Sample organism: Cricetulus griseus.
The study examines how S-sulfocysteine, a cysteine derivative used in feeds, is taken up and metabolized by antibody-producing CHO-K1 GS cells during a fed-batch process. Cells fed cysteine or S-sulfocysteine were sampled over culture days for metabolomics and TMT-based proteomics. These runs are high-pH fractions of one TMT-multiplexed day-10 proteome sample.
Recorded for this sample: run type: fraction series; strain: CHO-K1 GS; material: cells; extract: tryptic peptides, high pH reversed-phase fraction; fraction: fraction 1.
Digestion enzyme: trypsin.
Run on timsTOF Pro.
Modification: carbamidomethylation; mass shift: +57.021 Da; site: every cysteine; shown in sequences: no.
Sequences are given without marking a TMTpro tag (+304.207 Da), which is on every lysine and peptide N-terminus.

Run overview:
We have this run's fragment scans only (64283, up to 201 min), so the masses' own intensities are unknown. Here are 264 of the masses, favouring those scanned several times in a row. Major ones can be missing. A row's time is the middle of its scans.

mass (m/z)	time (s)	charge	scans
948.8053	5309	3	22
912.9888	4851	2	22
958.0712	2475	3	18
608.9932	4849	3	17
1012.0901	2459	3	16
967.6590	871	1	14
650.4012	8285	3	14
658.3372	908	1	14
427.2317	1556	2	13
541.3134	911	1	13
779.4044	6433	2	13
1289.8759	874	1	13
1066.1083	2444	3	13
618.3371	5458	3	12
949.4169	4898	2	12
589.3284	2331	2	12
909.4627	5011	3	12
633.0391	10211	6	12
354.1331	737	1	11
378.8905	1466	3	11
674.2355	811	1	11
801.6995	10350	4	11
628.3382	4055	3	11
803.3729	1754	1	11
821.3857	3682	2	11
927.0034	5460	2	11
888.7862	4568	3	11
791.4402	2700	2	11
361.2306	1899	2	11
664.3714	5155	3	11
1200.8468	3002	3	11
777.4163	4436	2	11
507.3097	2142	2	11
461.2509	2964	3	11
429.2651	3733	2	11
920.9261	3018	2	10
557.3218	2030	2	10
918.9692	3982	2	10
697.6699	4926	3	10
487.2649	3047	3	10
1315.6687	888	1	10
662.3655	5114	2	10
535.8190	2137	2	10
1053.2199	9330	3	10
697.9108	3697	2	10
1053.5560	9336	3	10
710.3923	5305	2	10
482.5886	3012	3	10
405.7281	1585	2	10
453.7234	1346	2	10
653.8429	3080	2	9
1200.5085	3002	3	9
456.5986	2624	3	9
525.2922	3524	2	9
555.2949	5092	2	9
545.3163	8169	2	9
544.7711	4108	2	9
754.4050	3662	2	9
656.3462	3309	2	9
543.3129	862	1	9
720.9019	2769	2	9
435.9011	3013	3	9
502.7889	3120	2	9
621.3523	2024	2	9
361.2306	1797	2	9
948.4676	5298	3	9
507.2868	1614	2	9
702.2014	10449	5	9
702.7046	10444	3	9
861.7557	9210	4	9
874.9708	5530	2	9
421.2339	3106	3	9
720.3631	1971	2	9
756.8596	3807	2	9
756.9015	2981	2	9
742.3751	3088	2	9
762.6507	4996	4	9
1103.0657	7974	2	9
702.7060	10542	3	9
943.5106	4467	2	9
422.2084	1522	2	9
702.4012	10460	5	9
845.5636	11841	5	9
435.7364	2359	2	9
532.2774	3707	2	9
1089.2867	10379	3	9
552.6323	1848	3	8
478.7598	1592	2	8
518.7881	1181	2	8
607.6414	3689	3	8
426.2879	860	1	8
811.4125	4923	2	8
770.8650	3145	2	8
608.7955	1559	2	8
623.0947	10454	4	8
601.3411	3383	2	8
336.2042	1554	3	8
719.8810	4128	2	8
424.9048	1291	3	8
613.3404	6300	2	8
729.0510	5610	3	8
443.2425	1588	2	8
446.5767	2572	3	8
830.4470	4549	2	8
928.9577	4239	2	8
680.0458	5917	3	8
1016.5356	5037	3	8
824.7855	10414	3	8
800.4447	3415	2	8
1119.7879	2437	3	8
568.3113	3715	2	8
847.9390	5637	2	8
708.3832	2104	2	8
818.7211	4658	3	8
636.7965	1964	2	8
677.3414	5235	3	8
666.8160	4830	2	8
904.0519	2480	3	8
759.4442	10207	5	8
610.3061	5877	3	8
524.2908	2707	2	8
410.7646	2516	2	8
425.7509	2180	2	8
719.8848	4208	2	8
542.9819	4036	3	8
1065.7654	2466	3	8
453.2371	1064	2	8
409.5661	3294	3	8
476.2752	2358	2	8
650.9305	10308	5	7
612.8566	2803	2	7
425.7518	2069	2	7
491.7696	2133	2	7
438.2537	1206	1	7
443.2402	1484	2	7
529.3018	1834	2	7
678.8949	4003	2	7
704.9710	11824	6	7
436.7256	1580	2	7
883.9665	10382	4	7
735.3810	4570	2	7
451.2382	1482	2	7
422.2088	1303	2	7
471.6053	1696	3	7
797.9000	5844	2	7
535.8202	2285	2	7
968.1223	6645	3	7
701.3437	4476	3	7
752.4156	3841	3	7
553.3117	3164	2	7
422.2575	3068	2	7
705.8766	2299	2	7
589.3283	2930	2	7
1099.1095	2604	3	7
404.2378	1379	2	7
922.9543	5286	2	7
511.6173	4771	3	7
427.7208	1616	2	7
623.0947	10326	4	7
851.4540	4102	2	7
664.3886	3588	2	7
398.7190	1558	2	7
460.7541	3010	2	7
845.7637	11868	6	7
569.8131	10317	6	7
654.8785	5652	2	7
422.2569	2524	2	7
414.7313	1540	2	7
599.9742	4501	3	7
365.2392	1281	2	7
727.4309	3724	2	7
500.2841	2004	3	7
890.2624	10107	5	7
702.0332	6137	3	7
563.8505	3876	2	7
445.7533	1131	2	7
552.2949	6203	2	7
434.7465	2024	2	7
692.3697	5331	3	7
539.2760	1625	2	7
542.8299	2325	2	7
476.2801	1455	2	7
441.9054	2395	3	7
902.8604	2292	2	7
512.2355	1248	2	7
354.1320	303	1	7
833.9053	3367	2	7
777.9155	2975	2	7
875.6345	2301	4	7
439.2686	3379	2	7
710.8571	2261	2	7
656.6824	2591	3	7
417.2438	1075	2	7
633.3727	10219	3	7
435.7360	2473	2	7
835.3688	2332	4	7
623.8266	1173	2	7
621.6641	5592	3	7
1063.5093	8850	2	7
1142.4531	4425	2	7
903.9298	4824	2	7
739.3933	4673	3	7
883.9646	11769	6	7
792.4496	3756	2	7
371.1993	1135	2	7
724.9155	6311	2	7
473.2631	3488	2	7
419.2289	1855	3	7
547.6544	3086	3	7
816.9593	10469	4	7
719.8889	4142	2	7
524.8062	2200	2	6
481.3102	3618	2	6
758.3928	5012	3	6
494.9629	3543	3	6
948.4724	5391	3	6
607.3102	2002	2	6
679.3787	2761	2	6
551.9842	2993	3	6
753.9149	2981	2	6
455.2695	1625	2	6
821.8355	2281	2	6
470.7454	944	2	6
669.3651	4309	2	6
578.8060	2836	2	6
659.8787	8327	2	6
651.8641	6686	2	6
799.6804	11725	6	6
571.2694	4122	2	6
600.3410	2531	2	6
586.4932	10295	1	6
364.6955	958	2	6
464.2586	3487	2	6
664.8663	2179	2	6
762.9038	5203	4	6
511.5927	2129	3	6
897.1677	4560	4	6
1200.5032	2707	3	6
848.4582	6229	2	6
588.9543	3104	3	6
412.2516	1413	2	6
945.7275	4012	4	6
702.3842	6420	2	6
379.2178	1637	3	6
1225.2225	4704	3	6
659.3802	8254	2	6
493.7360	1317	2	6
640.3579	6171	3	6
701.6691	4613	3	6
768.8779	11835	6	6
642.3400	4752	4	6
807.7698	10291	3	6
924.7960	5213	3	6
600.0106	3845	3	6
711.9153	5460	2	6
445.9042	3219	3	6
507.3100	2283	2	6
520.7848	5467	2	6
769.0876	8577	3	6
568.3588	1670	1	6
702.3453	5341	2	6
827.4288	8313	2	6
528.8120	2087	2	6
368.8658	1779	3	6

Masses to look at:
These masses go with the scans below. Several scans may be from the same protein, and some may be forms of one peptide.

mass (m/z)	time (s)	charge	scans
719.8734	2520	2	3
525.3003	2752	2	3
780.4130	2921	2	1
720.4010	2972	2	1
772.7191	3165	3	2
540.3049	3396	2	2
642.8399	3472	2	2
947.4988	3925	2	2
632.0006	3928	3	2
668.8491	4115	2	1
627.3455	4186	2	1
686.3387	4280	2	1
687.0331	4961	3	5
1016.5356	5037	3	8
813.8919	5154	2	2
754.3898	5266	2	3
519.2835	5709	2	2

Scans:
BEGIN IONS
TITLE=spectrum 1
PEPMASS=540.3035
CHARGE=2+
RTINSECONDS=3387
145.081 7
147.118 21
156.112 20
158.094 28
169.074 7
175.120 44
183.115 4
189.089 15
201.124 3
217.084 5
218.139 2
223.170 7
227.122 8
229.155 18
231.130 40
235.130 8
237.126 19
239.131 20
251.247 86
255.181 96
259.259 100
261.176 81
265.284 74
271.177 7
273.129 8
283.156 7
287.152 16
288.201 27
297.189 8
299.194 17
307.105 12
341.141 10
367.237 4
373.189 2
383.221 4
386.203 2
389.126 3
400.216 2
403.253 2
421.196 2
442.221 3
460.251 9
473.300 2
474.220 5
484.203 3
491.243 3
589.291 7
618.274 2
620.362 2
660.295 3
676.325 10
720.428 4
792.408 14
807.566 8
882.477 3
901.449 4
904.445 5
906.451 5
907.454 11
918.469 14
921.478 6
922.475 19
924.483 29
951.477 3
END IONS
Putative peptide: VSEGDLR
Certainty: 90%
Protein: Replication factor C subunit 4 (H671_4g13170, A0A061I5N6)
Peak identities:
mz,ion
175.120,y1
158.094,y1-NH3
288.201,y2
792.408,b5
676.325,y6
460.251,y4
271.177,y2-NH3
589.291,y5
473.300,b2-H2O
620.362,b3
386.203,y3-NH3

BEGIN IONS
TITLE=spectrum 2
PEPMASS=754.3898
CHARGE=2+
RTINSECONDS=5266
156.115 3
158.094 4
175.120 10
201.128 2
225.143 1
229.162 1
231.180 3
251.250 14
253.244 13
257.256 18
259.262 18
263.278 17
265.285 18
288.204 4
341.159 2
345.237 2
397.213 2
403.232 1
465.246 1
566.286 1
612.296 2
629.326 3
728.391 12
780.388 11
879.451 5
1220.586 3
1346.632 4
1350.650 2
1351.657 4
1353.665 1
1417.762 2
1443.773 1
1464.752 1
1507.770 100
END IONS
Putative peptide: CTVDVPEDLR
Certainty: 99%
Protein: RNA-binding protein FXR1 (FXR1, O70523)
Peak identities:
mz,ion
1507.770,p
728.391,y6
780.388,b4
175.120,y1
879.451,b5
288.204,y2
158.094,y1-NH3
1220.586,b8
629.326,y5
612.296,y5-NH3
465.246,b1
566.286,b2
403.232,y3

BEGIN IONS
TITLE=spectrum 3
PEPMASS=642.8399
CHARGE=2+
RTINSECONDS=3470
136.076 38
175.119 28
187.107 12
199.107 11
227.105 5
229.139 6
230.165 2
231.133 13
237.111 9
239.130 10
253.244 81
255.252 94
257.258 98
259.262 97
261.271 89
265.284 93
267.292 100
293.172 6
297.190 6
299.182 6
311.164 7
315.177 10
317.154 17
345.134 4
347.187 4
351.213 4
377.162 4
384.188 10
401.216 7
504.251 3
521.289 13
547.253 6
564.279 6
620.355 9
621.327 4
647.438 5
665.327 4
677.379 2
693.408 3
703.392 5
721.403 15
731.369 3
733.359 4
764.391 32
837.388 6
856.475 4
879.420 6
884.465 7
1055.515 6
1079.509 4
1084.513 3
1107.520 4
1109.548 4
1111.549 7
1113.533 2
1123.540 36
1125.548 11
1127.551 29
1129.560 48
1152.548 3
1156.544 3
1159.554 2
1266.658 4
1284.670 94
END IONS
Putative peptide: TDVTYPER
Certainty: 90%
Protein: NADH dehydrogenase [ubiquinone] flavoprotein 3, mitochondrial (Ndufv3, G3HLE5)
Peak identities:
mz,ion
1284.670,p
136.076,imm. Y
764.391,y6
175.119,y1
721.403,b4
521.289,b2
384.188,y3-NH3
620.355,b3
884.465,b5
401.216,y3
564.279,y4
879.420,y7
547.253,y4-NH3
703.392,b4-H2O
665.327,y5
856.475,a5
693.408,a4

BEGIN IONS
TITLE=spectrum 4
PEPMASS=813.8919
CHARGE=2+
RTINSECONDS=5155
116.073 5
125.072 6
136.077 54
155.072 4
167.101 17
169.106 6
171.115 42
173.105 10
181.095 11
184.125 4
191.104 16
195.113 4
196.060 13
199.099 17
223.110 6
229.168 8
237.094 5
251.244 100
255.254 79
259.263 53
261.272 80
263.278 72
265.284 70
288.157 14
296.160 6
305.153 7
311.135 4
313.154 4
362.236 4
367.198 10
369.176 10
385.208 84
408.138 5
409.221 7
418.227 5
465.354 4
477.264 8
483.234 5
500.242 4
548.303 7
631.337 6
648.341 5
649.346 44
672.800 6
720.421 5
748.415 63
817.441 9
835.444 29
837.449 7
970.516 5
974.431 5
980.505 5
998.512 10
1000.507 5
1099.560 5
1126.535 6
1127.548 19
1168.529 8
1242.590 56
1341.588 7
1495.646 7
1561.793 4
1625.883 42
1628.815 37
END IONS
Putative peptide: GDATVSYEDPPTA
Certainty: 99%
Protein: RNA-binding protein EWS (Ewsr1, A0A8C2LTC7)
Peak identities:
mz,ion
385.208,y4
748.415,b5
1242.590,b9
136.077,imm. Y
649.346,b4
835.444,b6
1127.548,b8
191.104,y2
288.157,y3
998.512,b7
367.198,y4-H2O
817.441,b6-H2O
477.264,b2
548.303,b3
296.160,internal PPT
631.337,b4-H2O
980.505,b7-H2O
970.516,a7
1099.560,a8
408.138,internal YED
720.421,a5
500.242,y5
362.236,b1

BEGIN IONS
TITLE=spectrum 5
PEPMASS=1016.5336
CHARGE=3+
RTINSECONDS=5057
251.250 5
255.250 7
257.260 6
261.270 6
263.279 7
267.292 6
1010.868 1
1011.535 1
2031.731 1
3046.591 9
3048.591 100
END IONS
Putative peptide: unassigned

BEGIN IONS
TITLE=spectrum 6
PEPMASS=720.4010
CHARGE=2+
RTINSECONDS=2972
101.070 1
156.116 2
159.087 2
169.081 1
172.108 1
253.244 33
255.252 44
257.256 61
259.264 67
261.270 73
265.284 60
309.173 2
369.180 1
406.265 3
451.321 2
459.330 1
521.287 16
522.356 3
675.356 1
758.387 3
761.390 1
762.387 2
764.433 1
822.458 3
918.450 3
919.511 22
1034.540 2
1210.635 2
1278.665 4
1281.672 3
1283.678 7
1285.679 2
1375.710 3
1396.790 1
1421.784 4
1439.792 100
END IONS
Putative peptide: TDPGQDAK
Certainty: 90%
Protein: Complement C3 (C3, A0A8C2LJN1)
Peak identities:
mz,ion
1439.792,p
919.511,y6
521.287,b2
918.450,b6
522.356,y2
822.458,y5
406.265,b1
1034.540,y7
451.321,y1
101.070,imm. Q
675.356,b4

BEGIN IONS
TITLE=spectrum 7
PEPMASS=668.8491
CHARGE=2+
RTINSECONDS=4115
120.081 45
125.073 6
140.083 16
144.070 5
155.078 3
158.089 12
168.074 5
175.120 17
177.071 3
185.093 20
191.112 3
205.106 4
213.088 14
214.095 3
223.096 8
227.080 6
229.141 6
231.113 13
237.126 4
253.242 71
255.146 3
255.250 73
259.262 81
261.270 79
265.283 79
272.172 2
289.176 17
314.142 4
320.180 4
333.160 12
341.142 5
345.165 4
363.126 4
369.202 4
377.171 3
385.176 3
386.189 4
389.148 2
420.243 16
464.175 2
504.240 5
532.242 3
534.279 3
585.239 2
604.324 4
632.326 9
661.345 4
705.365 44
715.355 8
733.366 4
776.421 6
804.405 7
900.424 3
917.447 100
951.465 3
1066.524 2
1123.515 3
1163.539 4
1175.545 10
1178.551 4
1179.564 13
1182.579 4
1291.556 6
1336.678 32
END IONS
Putative peptide: DPDTAFNPR
Certainty: 90%
Protein: Phosphoinositide phospholipase C (Plcd1, G3GVA5)
Peak identities:
mz,ion
917.447,y8
120.081,imm. F
705.365,y6
1336.678,p
175.120,y1
420.243,b1
632.326,b3
715.355,b4-H2O
804.405,b5
604.324,y5
733.366,b4
532.242,internal PDTAF
255.146,y2-NH3
900.424,y8-NH3
951.465,b6
272.172,y2

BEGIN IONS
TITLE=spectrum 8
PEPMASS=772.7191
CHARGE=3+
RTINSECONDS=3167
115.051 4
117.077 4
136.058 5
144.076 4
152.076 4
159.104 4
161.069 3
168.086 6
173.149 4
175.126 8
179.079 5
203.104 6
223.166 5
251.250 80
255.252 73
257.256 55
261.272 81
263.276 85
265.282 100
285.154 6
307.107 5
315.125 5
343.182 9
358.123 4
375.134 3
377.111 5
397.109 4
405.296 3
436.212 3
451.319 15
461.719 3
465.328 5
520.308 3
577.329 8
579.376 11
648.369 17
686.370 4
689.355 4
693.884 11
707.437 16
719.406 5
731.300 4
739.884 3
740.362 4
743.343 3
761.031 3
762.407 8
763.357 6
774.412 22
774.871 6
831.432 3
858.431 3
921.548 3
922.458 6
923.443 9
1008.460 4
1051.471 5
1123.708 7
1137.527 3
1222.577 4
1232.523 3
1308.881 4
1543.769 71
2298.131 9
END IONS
Putative peptide: QSGANCESEENVQQK
Certainty: 90%
Protein: LAS1-like (S. cerevisiae) (A0A8C2N2S0)
Peak identities:
mz,ion
648.369,b4
707.437,y3
451.319,y1
579.376,y2
762.407,b5
577.329,b3
1051.471,b7
689.355,y9-NH3 2+
520.308,b2

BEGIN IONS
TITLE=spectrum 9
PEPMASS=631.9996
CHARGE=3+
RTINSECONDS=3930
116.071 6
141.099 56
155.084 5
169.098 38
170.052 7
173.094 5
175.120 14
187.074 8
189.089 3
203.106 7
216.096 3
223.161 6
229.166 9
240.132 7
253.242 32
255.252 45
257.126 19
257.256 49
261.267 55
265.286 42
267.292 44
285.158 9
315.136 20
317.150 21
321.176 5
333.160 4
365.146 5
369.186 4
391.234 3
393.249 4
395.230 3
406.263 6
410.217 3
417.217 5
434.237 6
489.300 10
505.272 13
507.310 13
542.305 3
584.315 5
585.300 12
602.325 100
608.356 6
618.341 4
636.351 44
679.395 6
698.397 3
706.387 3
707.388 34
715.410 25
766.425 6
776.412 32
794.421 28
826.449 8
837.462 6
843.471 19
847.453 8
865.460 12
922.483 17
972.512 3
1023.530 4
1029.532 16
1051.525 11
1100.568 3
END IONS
Putative peptide: TTEASAGEQLPAATSR
Certainty: 99%
Protein: NADH dehydrogenase [ubiquinone] flavoprotein 3, mitochondrial (Ndufv3, G3HLE5)
Peak identities:
mz,ion
602.325,y6
636.351,b3
169.098,internal PA
707.388,b4
776.412,b5-H2O
794.421,b5
715.410,y7
843.471,y8
922.483,b7
1029.532,y10
175.120,y1
505.272,y5
507.310,b2
865.460,b6
585.300,y6-NH3
1051.525,b8
489.300,b2-H2O
826.449,y8-NH3
847.453,b6-H2O
240.132,internal PAA
608.356,a3
837.462,a6
766.425,a5
406.263,b1
679.395,a4
434.237,y4
584.315,y6-H2O
173.094,internal AT
1023.530,a8
618.341,b3-H2O
1100.568,y11
972.512,y9
216.096,internal SAG
189.089,internal TS

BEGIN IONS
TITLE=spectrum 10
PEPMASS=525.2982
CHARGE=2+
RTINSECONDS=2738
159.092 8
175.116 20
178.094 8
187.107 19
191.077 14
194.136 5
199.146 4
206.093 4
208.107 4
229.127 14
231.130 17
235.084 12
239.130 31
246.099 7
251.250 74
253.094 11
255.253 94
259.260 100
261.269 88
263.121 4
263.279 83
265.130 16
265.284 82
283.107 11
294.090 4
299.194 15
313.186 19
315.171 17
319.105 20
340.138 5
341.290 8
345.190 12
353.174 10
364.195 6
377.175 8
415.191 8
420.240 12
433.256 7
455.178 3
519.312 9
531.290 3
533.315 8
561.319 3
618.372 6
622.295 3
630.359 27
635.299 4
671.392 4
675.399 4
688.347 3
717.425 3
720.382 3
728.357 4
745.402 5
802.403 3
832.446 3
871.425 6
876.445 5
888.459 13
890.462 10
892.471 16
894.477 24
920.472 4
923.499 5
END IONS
Putative peptide: DVVGAER
Certainty: 60%
Protein: NADH dehydrogenase [ubiquinone] flavoprotein 3, mitochondrial (Ndufv3, G3HLE5), if the peptide is right
Peak identities:
mz,ion
630.359,y6
175.116,y1
420.240,b1
519.312,b2
415.191,y4-NH3
618.372,b3
675.399,b4
531.290,y5

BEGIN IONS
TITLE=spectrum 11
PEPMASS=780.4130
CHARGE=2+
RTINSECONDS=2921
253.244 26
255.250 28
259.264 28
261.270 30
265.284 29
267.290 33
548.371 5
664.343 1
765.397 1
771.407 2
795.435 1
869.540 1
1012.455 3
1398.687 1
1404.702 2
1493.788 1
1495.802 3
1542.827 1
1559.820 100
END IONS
Putative peptide: ETETSCPK
Certainty: 90%
Protein: Tumor necrosis factor receptor superfamily member 6 (Fas, A0A9J7FPF7)
Peak identities:
mz,ion
1559.820,p
548.371,y2
1012.455,b6
771.407,p-H2O 2+
664.343,b3
765.397,b4
795.435,y4

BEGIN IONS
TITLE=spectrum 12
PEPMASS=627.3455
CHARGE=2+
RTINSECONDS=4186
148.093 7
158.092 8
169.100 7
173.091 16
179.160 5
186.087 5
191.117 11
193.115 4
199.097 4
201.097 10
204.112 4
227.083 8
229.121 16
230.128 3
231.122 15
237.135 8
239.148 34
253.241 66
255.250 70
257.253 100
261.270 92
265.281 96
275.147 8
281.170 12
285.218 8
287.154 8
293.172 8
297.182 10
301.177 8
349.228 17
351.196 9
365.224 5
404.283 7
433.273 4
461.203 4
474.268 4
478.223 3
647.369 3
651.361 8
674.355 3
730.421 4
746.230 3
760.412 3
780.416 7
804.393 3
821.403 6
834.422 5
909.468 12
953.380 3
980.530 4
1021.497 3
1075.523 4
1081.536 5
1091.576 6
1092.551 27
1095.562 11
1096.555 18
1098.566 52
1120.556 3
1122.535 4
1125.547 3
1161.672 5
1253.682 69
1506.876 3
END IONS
Putative peptide: QFAEEVAR
Certainty: 90%
Protein: Sodium-coupled neutral amino acid transporter 10 isoform X1 (Slc38a10, A0A9J7GF14)
Peak identities:
mz,ion
1253.682,p
229.121,y4-NH3 2+
909.468,b5
158.092,y1-NH3
780.416,b4
821.403,y7
433.273,b1
474.268,y4
804.393,y7-NH3
674.355,y6

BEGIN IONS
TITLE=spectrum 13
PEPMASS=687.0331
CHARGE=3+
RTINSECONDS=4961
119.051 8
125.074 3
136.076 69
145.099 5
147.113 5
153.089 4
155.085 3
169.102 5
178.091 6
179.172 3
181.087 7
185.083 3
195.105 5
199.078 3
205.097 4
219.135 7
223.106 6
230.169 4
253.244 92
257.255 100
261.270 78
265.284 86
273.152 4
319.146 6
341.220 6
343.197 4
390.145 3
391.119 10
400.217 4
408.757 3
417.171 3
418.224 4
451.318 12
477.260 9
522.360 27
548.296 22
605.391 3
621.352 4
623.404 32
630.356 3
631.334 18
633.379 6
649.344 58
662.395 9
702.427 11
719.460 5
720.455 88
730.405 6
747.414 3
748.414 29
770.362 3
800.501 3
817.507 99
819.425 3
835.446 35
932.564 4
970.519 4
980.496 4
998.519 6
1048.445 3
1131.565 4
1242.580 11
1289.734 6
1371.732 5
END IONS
Compared with scan 4, the neutral mass is about 432.31 Da heavier. Shared peaks include scan 4's b2, b3, b4, b5, b6, b7 and b9. Shifted by that mass: scan 4's y2 to 623.404 (y3 here), y3 to 720.455 (y4 here), y4 to 817.507 (y5 here).
Putative peptide: GDATVSYEDPPTAK
Certainty: 99%
Protein: RNA-binding protein EWS (Ewsr1, A0A8C2LTC7)
Peak identities:
mz,ion
817.507,y5
720.455,y4
136.076,imm. Y
649.344,b4
835.446,b6
623.404,y3
748.414,b5
522.360,y2
548.296,b3
631.334,b4-H2O
451.318,y1
1242.580,b9
477.260,b2
730.405,b5-H2O
998.519,b7
980.496,b7-H2O
621.352,a4
970.519,a7
605.391,y3-H2O

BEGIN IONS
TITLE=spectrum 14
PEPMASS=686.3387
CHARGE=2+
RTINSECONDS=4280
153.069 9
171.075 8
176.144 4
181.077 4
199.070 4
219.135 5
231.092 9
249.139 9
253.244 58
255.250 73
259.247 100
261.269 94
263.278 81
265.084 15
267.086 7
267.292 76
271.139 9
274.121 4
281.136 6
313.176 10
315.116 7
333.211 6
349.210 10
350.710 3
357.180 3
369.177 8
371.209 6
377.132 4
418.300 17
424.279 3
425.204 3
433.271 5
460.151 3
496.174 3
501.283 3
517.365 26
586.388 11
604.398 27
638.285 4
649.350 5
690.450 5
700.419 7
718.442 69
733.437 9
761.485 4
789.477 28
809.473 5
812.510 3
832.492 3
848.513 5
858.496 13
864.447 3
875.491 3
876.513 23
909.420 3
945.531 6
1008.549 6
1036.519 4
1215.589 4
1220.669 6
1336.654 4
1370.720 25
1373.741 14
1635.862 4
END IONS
Putative peptide: no reliable match

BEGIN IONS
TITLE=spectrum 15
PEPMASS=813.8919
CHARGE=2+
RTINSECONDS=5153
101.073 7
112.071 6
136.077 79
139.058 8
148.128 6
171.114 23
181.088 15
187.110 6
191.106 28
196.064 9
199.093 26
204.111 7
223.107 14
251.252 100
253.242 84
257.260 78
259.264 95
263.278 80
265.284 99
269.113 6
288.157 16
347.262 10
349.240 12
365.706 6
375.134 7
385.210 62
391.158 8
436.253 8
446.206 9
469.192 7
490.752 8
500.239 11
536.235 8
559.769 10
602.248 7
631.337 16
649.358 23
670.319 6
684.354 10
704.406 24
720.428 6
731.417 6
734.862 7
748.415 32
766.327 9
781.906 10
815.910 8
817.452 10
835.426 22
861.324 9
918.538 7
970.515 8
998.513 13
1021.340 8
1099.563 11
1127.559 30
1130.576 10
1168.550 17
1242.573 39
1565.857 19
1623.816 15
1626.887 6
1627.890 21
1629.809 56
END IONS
The same precursor as scan 4 and at about the same time. Recurring here: scan 4's b5, b7, b8, b9, y2, y3, y4 and y5.
Putative peptide: GDATVSYEDPPTA
Certainty: 99%
Protein: RNA-binding protein EWS (Ewsr1, A0A8C2LTC7)
Peak identities:
mz,ion
136.077,imm. Y
385.210,y4
1242.573,b9
748.415,b5
1127.559,b8
191.106,y2
649.358,b4
288.157,y3
631.337,b4-H2O
998.513,b7
500.239,y5
1099.563,a8
817.452,b6-H2O
970.515,a7
720.428,a5

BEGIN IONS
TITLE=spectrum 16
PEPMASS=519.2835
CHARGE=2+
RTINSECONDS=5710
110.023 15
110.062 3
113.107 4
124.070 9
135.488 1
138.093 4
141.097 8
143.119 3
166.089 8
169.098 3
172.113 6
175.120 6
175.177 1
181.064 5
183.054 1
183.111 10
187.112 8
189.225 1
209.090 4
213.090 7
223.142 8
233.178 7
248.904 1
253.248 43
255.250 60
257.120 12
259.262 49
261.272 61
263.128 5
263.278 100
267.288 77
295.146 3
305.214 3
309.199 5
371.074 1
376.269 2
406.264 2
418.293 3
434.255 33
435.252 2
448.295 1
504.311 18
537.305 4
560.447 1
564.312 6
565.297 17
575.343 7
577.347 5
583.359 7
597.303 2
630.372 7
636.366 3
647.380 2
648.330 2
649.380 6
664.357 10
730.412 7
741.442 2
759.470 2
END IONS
Putative peptide: no peptide assigned

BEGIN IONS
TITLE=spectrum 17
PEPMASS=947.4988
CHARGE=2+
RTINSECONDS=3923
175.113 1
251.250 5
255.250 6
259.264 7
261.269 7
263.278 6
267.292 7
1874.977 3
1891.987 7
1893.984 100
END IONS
Putative peptide: TTEASAGEQLPAATSR
Certainty: 60%
Protein: NADH dehydrogenase [ubiquinone] flavoprotein 3, mitochondrial (Ndufv3, G3HLE5), if the peptide is right
Peak identities:
mz,ion
1893.984,p

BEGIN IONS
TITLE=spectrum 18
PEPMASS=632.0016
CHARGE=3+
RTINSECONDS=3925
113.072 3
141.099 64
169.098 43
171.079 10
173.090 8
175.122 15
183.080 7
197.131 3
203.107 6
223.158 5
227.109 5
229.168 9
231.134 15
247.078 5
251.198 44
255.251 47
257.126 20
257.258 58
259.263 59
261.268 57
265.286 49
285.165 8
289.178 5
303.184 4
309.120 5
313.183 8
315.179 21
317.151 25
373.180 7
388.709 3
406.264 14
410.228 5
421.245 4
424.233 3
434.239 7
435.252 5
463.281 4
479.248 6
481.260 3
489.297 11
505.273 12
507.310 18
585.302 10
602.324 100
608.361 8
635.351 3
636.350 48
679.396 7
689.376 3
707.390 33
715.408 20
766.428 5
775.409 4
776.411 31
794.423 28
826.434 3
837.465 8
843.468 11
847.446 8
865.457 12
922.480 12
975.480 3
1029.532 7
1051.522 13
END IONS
The same precursor as scan 9 and at about the same time. Recurring here: scan 9's b8, y1, y4, y5, y6, y7, y8 and y10.
Putative peptide: TTEASAGEQLPAATSR
Certainty: 99%
Protein: NADH dehydrogenase [ubiquinone] flavoprotein 3, mitochondrial (Ndufv3, G3HLE5)
Peak identities:
mz,ion
602.324,y6
636.350,b3
707.390,b4
776.411,b5-H2O
794.423,b5
715.408,y7
507.310,b2
175.122,y1
406.264,b1
1051.522,b8
865.457,b6
505.273,y5
922.480,b7
489.297,b2-H2O
843.468,y8
585.302,y6-NH3
837.465,a6
608.361,a3
847.446,b6-H2O
434.239,y4
1029.532,y10
679.396,a4
766.428,a5
689.376,b4-H2O
826.434,y8-NH3

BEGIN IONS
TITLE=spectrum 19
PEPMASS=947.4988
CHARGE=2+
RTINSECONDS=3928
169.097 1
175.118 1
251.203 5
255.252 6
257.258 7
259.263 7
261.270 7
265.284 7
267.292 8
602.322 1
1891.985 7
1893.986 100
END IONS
Putative peptide: TTEASAGEQLPAATSR
Certainty: 60%
Protein: NADH dehydrogenase [ubiquinone] flavoprotein 3, mitochondrial (Ndufv3, G3HLE5), if the peptide is right
Peak identities:
mz,ion
1893.986,p
175.118,y1
602.322,y6

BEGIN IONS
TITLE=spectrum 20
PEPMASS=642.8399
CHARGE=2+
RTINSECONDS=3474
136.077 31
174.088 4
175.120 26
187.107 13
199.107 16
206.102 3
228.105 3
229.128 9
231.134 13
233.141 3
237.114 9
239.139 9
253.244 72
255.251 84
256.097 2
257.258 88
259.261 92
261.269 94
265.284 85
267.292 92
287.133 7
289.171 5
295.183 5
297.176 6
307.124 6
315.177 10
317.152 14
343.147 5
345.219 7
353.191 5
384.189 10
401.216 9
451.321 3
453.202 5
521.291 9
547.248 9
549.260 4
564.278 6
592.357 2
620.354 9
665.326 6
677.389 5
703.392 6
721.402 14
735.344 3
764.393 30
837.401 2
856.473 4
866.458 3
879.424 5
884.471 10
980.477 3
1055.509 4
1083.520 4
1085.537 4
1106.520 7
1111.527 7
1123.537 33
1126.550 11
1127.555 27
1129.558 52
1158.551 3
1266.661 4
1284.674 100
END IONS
Same precursor as scan 3 and at about the same time. The peaks in common include scan 3's b4, b5, y1, y3, y4, y5, y6 and y7.
Putative peptide: TDVTYPER
Certainty: 99%
Protein: NADH dehydrogenase [ubiquinone] flavoprotein 3, mitochondrial (Ndufv3, G3HLE5)
Peak identities:
mz,ion
1284.674,p
136.077,imm. Y
764.393,y6
175.120,y1
721.402,b4
884.471,b5
384.189,y3-NH3
620.354,b3
521.291,b2
401.216,y3
547.248,y4-NH3
287.133,y2-NH3
564.278,y4
665.326,y5
703.392,b4-H2O
879.424,y7
856.473,a5
866.458,b5-H2O
592.357,a3

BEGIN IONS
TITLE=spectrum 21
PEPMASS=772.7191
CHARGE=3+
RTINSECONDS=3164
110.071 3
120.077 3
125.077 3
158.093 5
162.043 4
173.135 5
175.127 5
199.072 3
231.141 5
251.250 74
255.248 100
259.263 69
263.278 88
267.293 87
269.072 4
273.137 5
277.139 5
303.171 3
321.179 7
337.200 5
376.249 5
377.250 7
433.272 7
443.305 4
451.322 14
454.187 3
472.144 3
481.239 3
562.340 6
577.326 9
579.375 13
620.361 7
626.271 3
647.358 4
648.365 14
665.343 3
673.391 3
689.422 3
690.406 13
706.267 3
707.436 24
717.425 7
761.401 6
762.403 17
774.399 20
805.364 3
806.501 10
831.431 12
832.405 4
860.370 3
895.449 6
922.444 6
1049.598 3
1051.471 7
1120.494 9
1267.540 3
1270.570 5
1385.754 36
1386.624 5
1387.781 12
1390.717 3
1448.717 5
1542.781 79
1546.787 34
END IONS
Same precursor as scan 8 and at about the same time. Recurring here: scan 8's b3, b4, b5, b7, y1, y2 and y3.
Putative peptide: QSGANCESEENVQQK
Certainty: 99%
Protein: LAS1-like (S. cerevisiae) (A0A8C2N2S0)
Peak identities:
mz,ion
707.436,y3
762.403,b5
451.322,y1
648.365,b4
690.406,y3-NH3
579.375,y2
806.501,y4
577.326,b3
1120.494,b8-H2O
433.272,b1
1051.471,b7
922.444,b6
1267.540,b9
1049.598,y6
689.422,y3-H2O

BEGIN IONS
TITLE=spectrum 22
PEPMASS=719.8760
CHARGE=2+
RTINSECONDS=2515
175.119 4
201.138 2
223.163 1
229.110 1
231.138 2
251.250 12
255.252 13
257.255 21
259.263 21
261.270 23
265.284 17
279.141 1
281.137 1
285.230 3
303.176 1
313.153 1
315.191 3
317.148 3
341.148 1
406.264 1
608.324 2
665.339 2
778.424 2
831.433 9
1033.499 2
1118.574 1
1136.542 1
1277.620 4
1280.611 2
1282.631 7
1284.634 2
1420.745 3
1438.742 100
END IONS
Putative peptide: TSDGLQTEQR
Certainty: 90%
Protein: Complement C3 (C3, A0A8C2LJN1)
Peak identities:
mz,ion
1438.742,p
831.433,y7
175.119,y1
608.324,b3
778.424,b5
665.339,b4
1033.499,y9
406.264,b1
303.176,y2
1118.574,b8-H2O

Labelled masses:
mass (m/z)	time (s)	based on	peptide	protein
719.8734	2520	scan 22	TSDGLQTEQR	Complement C3 (A0A8C2LJN1)
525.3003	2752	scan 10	DVVGAER (uncertain)	Ndufv3, if the peptide is right
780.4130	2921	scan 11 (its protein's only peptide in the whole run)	ETETSCPK	Fas (rests on one peptide)
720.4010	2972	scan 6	TDPGQDAK	Complement C3 (A0A8C2LJN1)
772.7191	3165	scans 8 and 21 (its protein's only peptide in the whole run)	QSGANCESEENVQQK	LAS1-like (S. cerevisiae) (A0A8C2N2S0) (rests on one peptide)
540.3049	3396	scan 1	VSEGDLR	Replication factor C subunit 4 (A0A061I5N6)
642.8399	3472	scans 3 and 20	TDVTYPER	Ndufv3
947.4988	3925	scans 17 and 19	TTEASAGEQLPAATSR (uncertain)	Ndufv3, if the peptide is right
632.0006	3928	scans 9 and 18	TTEASAGEQLPAATSR	Ndufv3
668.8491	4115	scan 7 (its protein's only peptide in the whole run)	DPDTAFNPR	Plcd1 (rests on one peptide)
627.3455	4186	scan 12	QFAEEVAR	Slc38a10
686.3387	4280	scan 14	unlabelled	-
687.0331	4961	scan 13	GDATVSYEDPPTAK	Ewsr1
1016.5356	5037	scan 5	unlabelled	-
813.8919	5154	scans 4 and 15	GDATVSYEDPPTA	Ewsr1
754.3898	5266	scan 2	CTVDVPEDLR	FXR1
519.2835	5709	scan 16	unlabelled	-

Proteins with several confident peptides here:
- Scans 3, 9, 18 and 20: 2 peptides of NADH dehydrogenase [ubiquinone] flavoprotein 3, mitochondrial (Ndufv3, G3HLE5). These scans cover residues 214-221 and 306-321 of its 472 residues. Scans 10, 17 and 19 may belong here too.
- Scans 4, 13 and 15: 2 peptides of RNA-binding protein EWS (Ewsr1, A0A8C2LTC7). These scans cover residues 416-429 of its 661 residues.
- Scans 6 and 22: 2 peptides of Complement C3 (C3, A0A8C2LJN1). These scans cover residues 479-486 and 648-657 of its 1666 residues.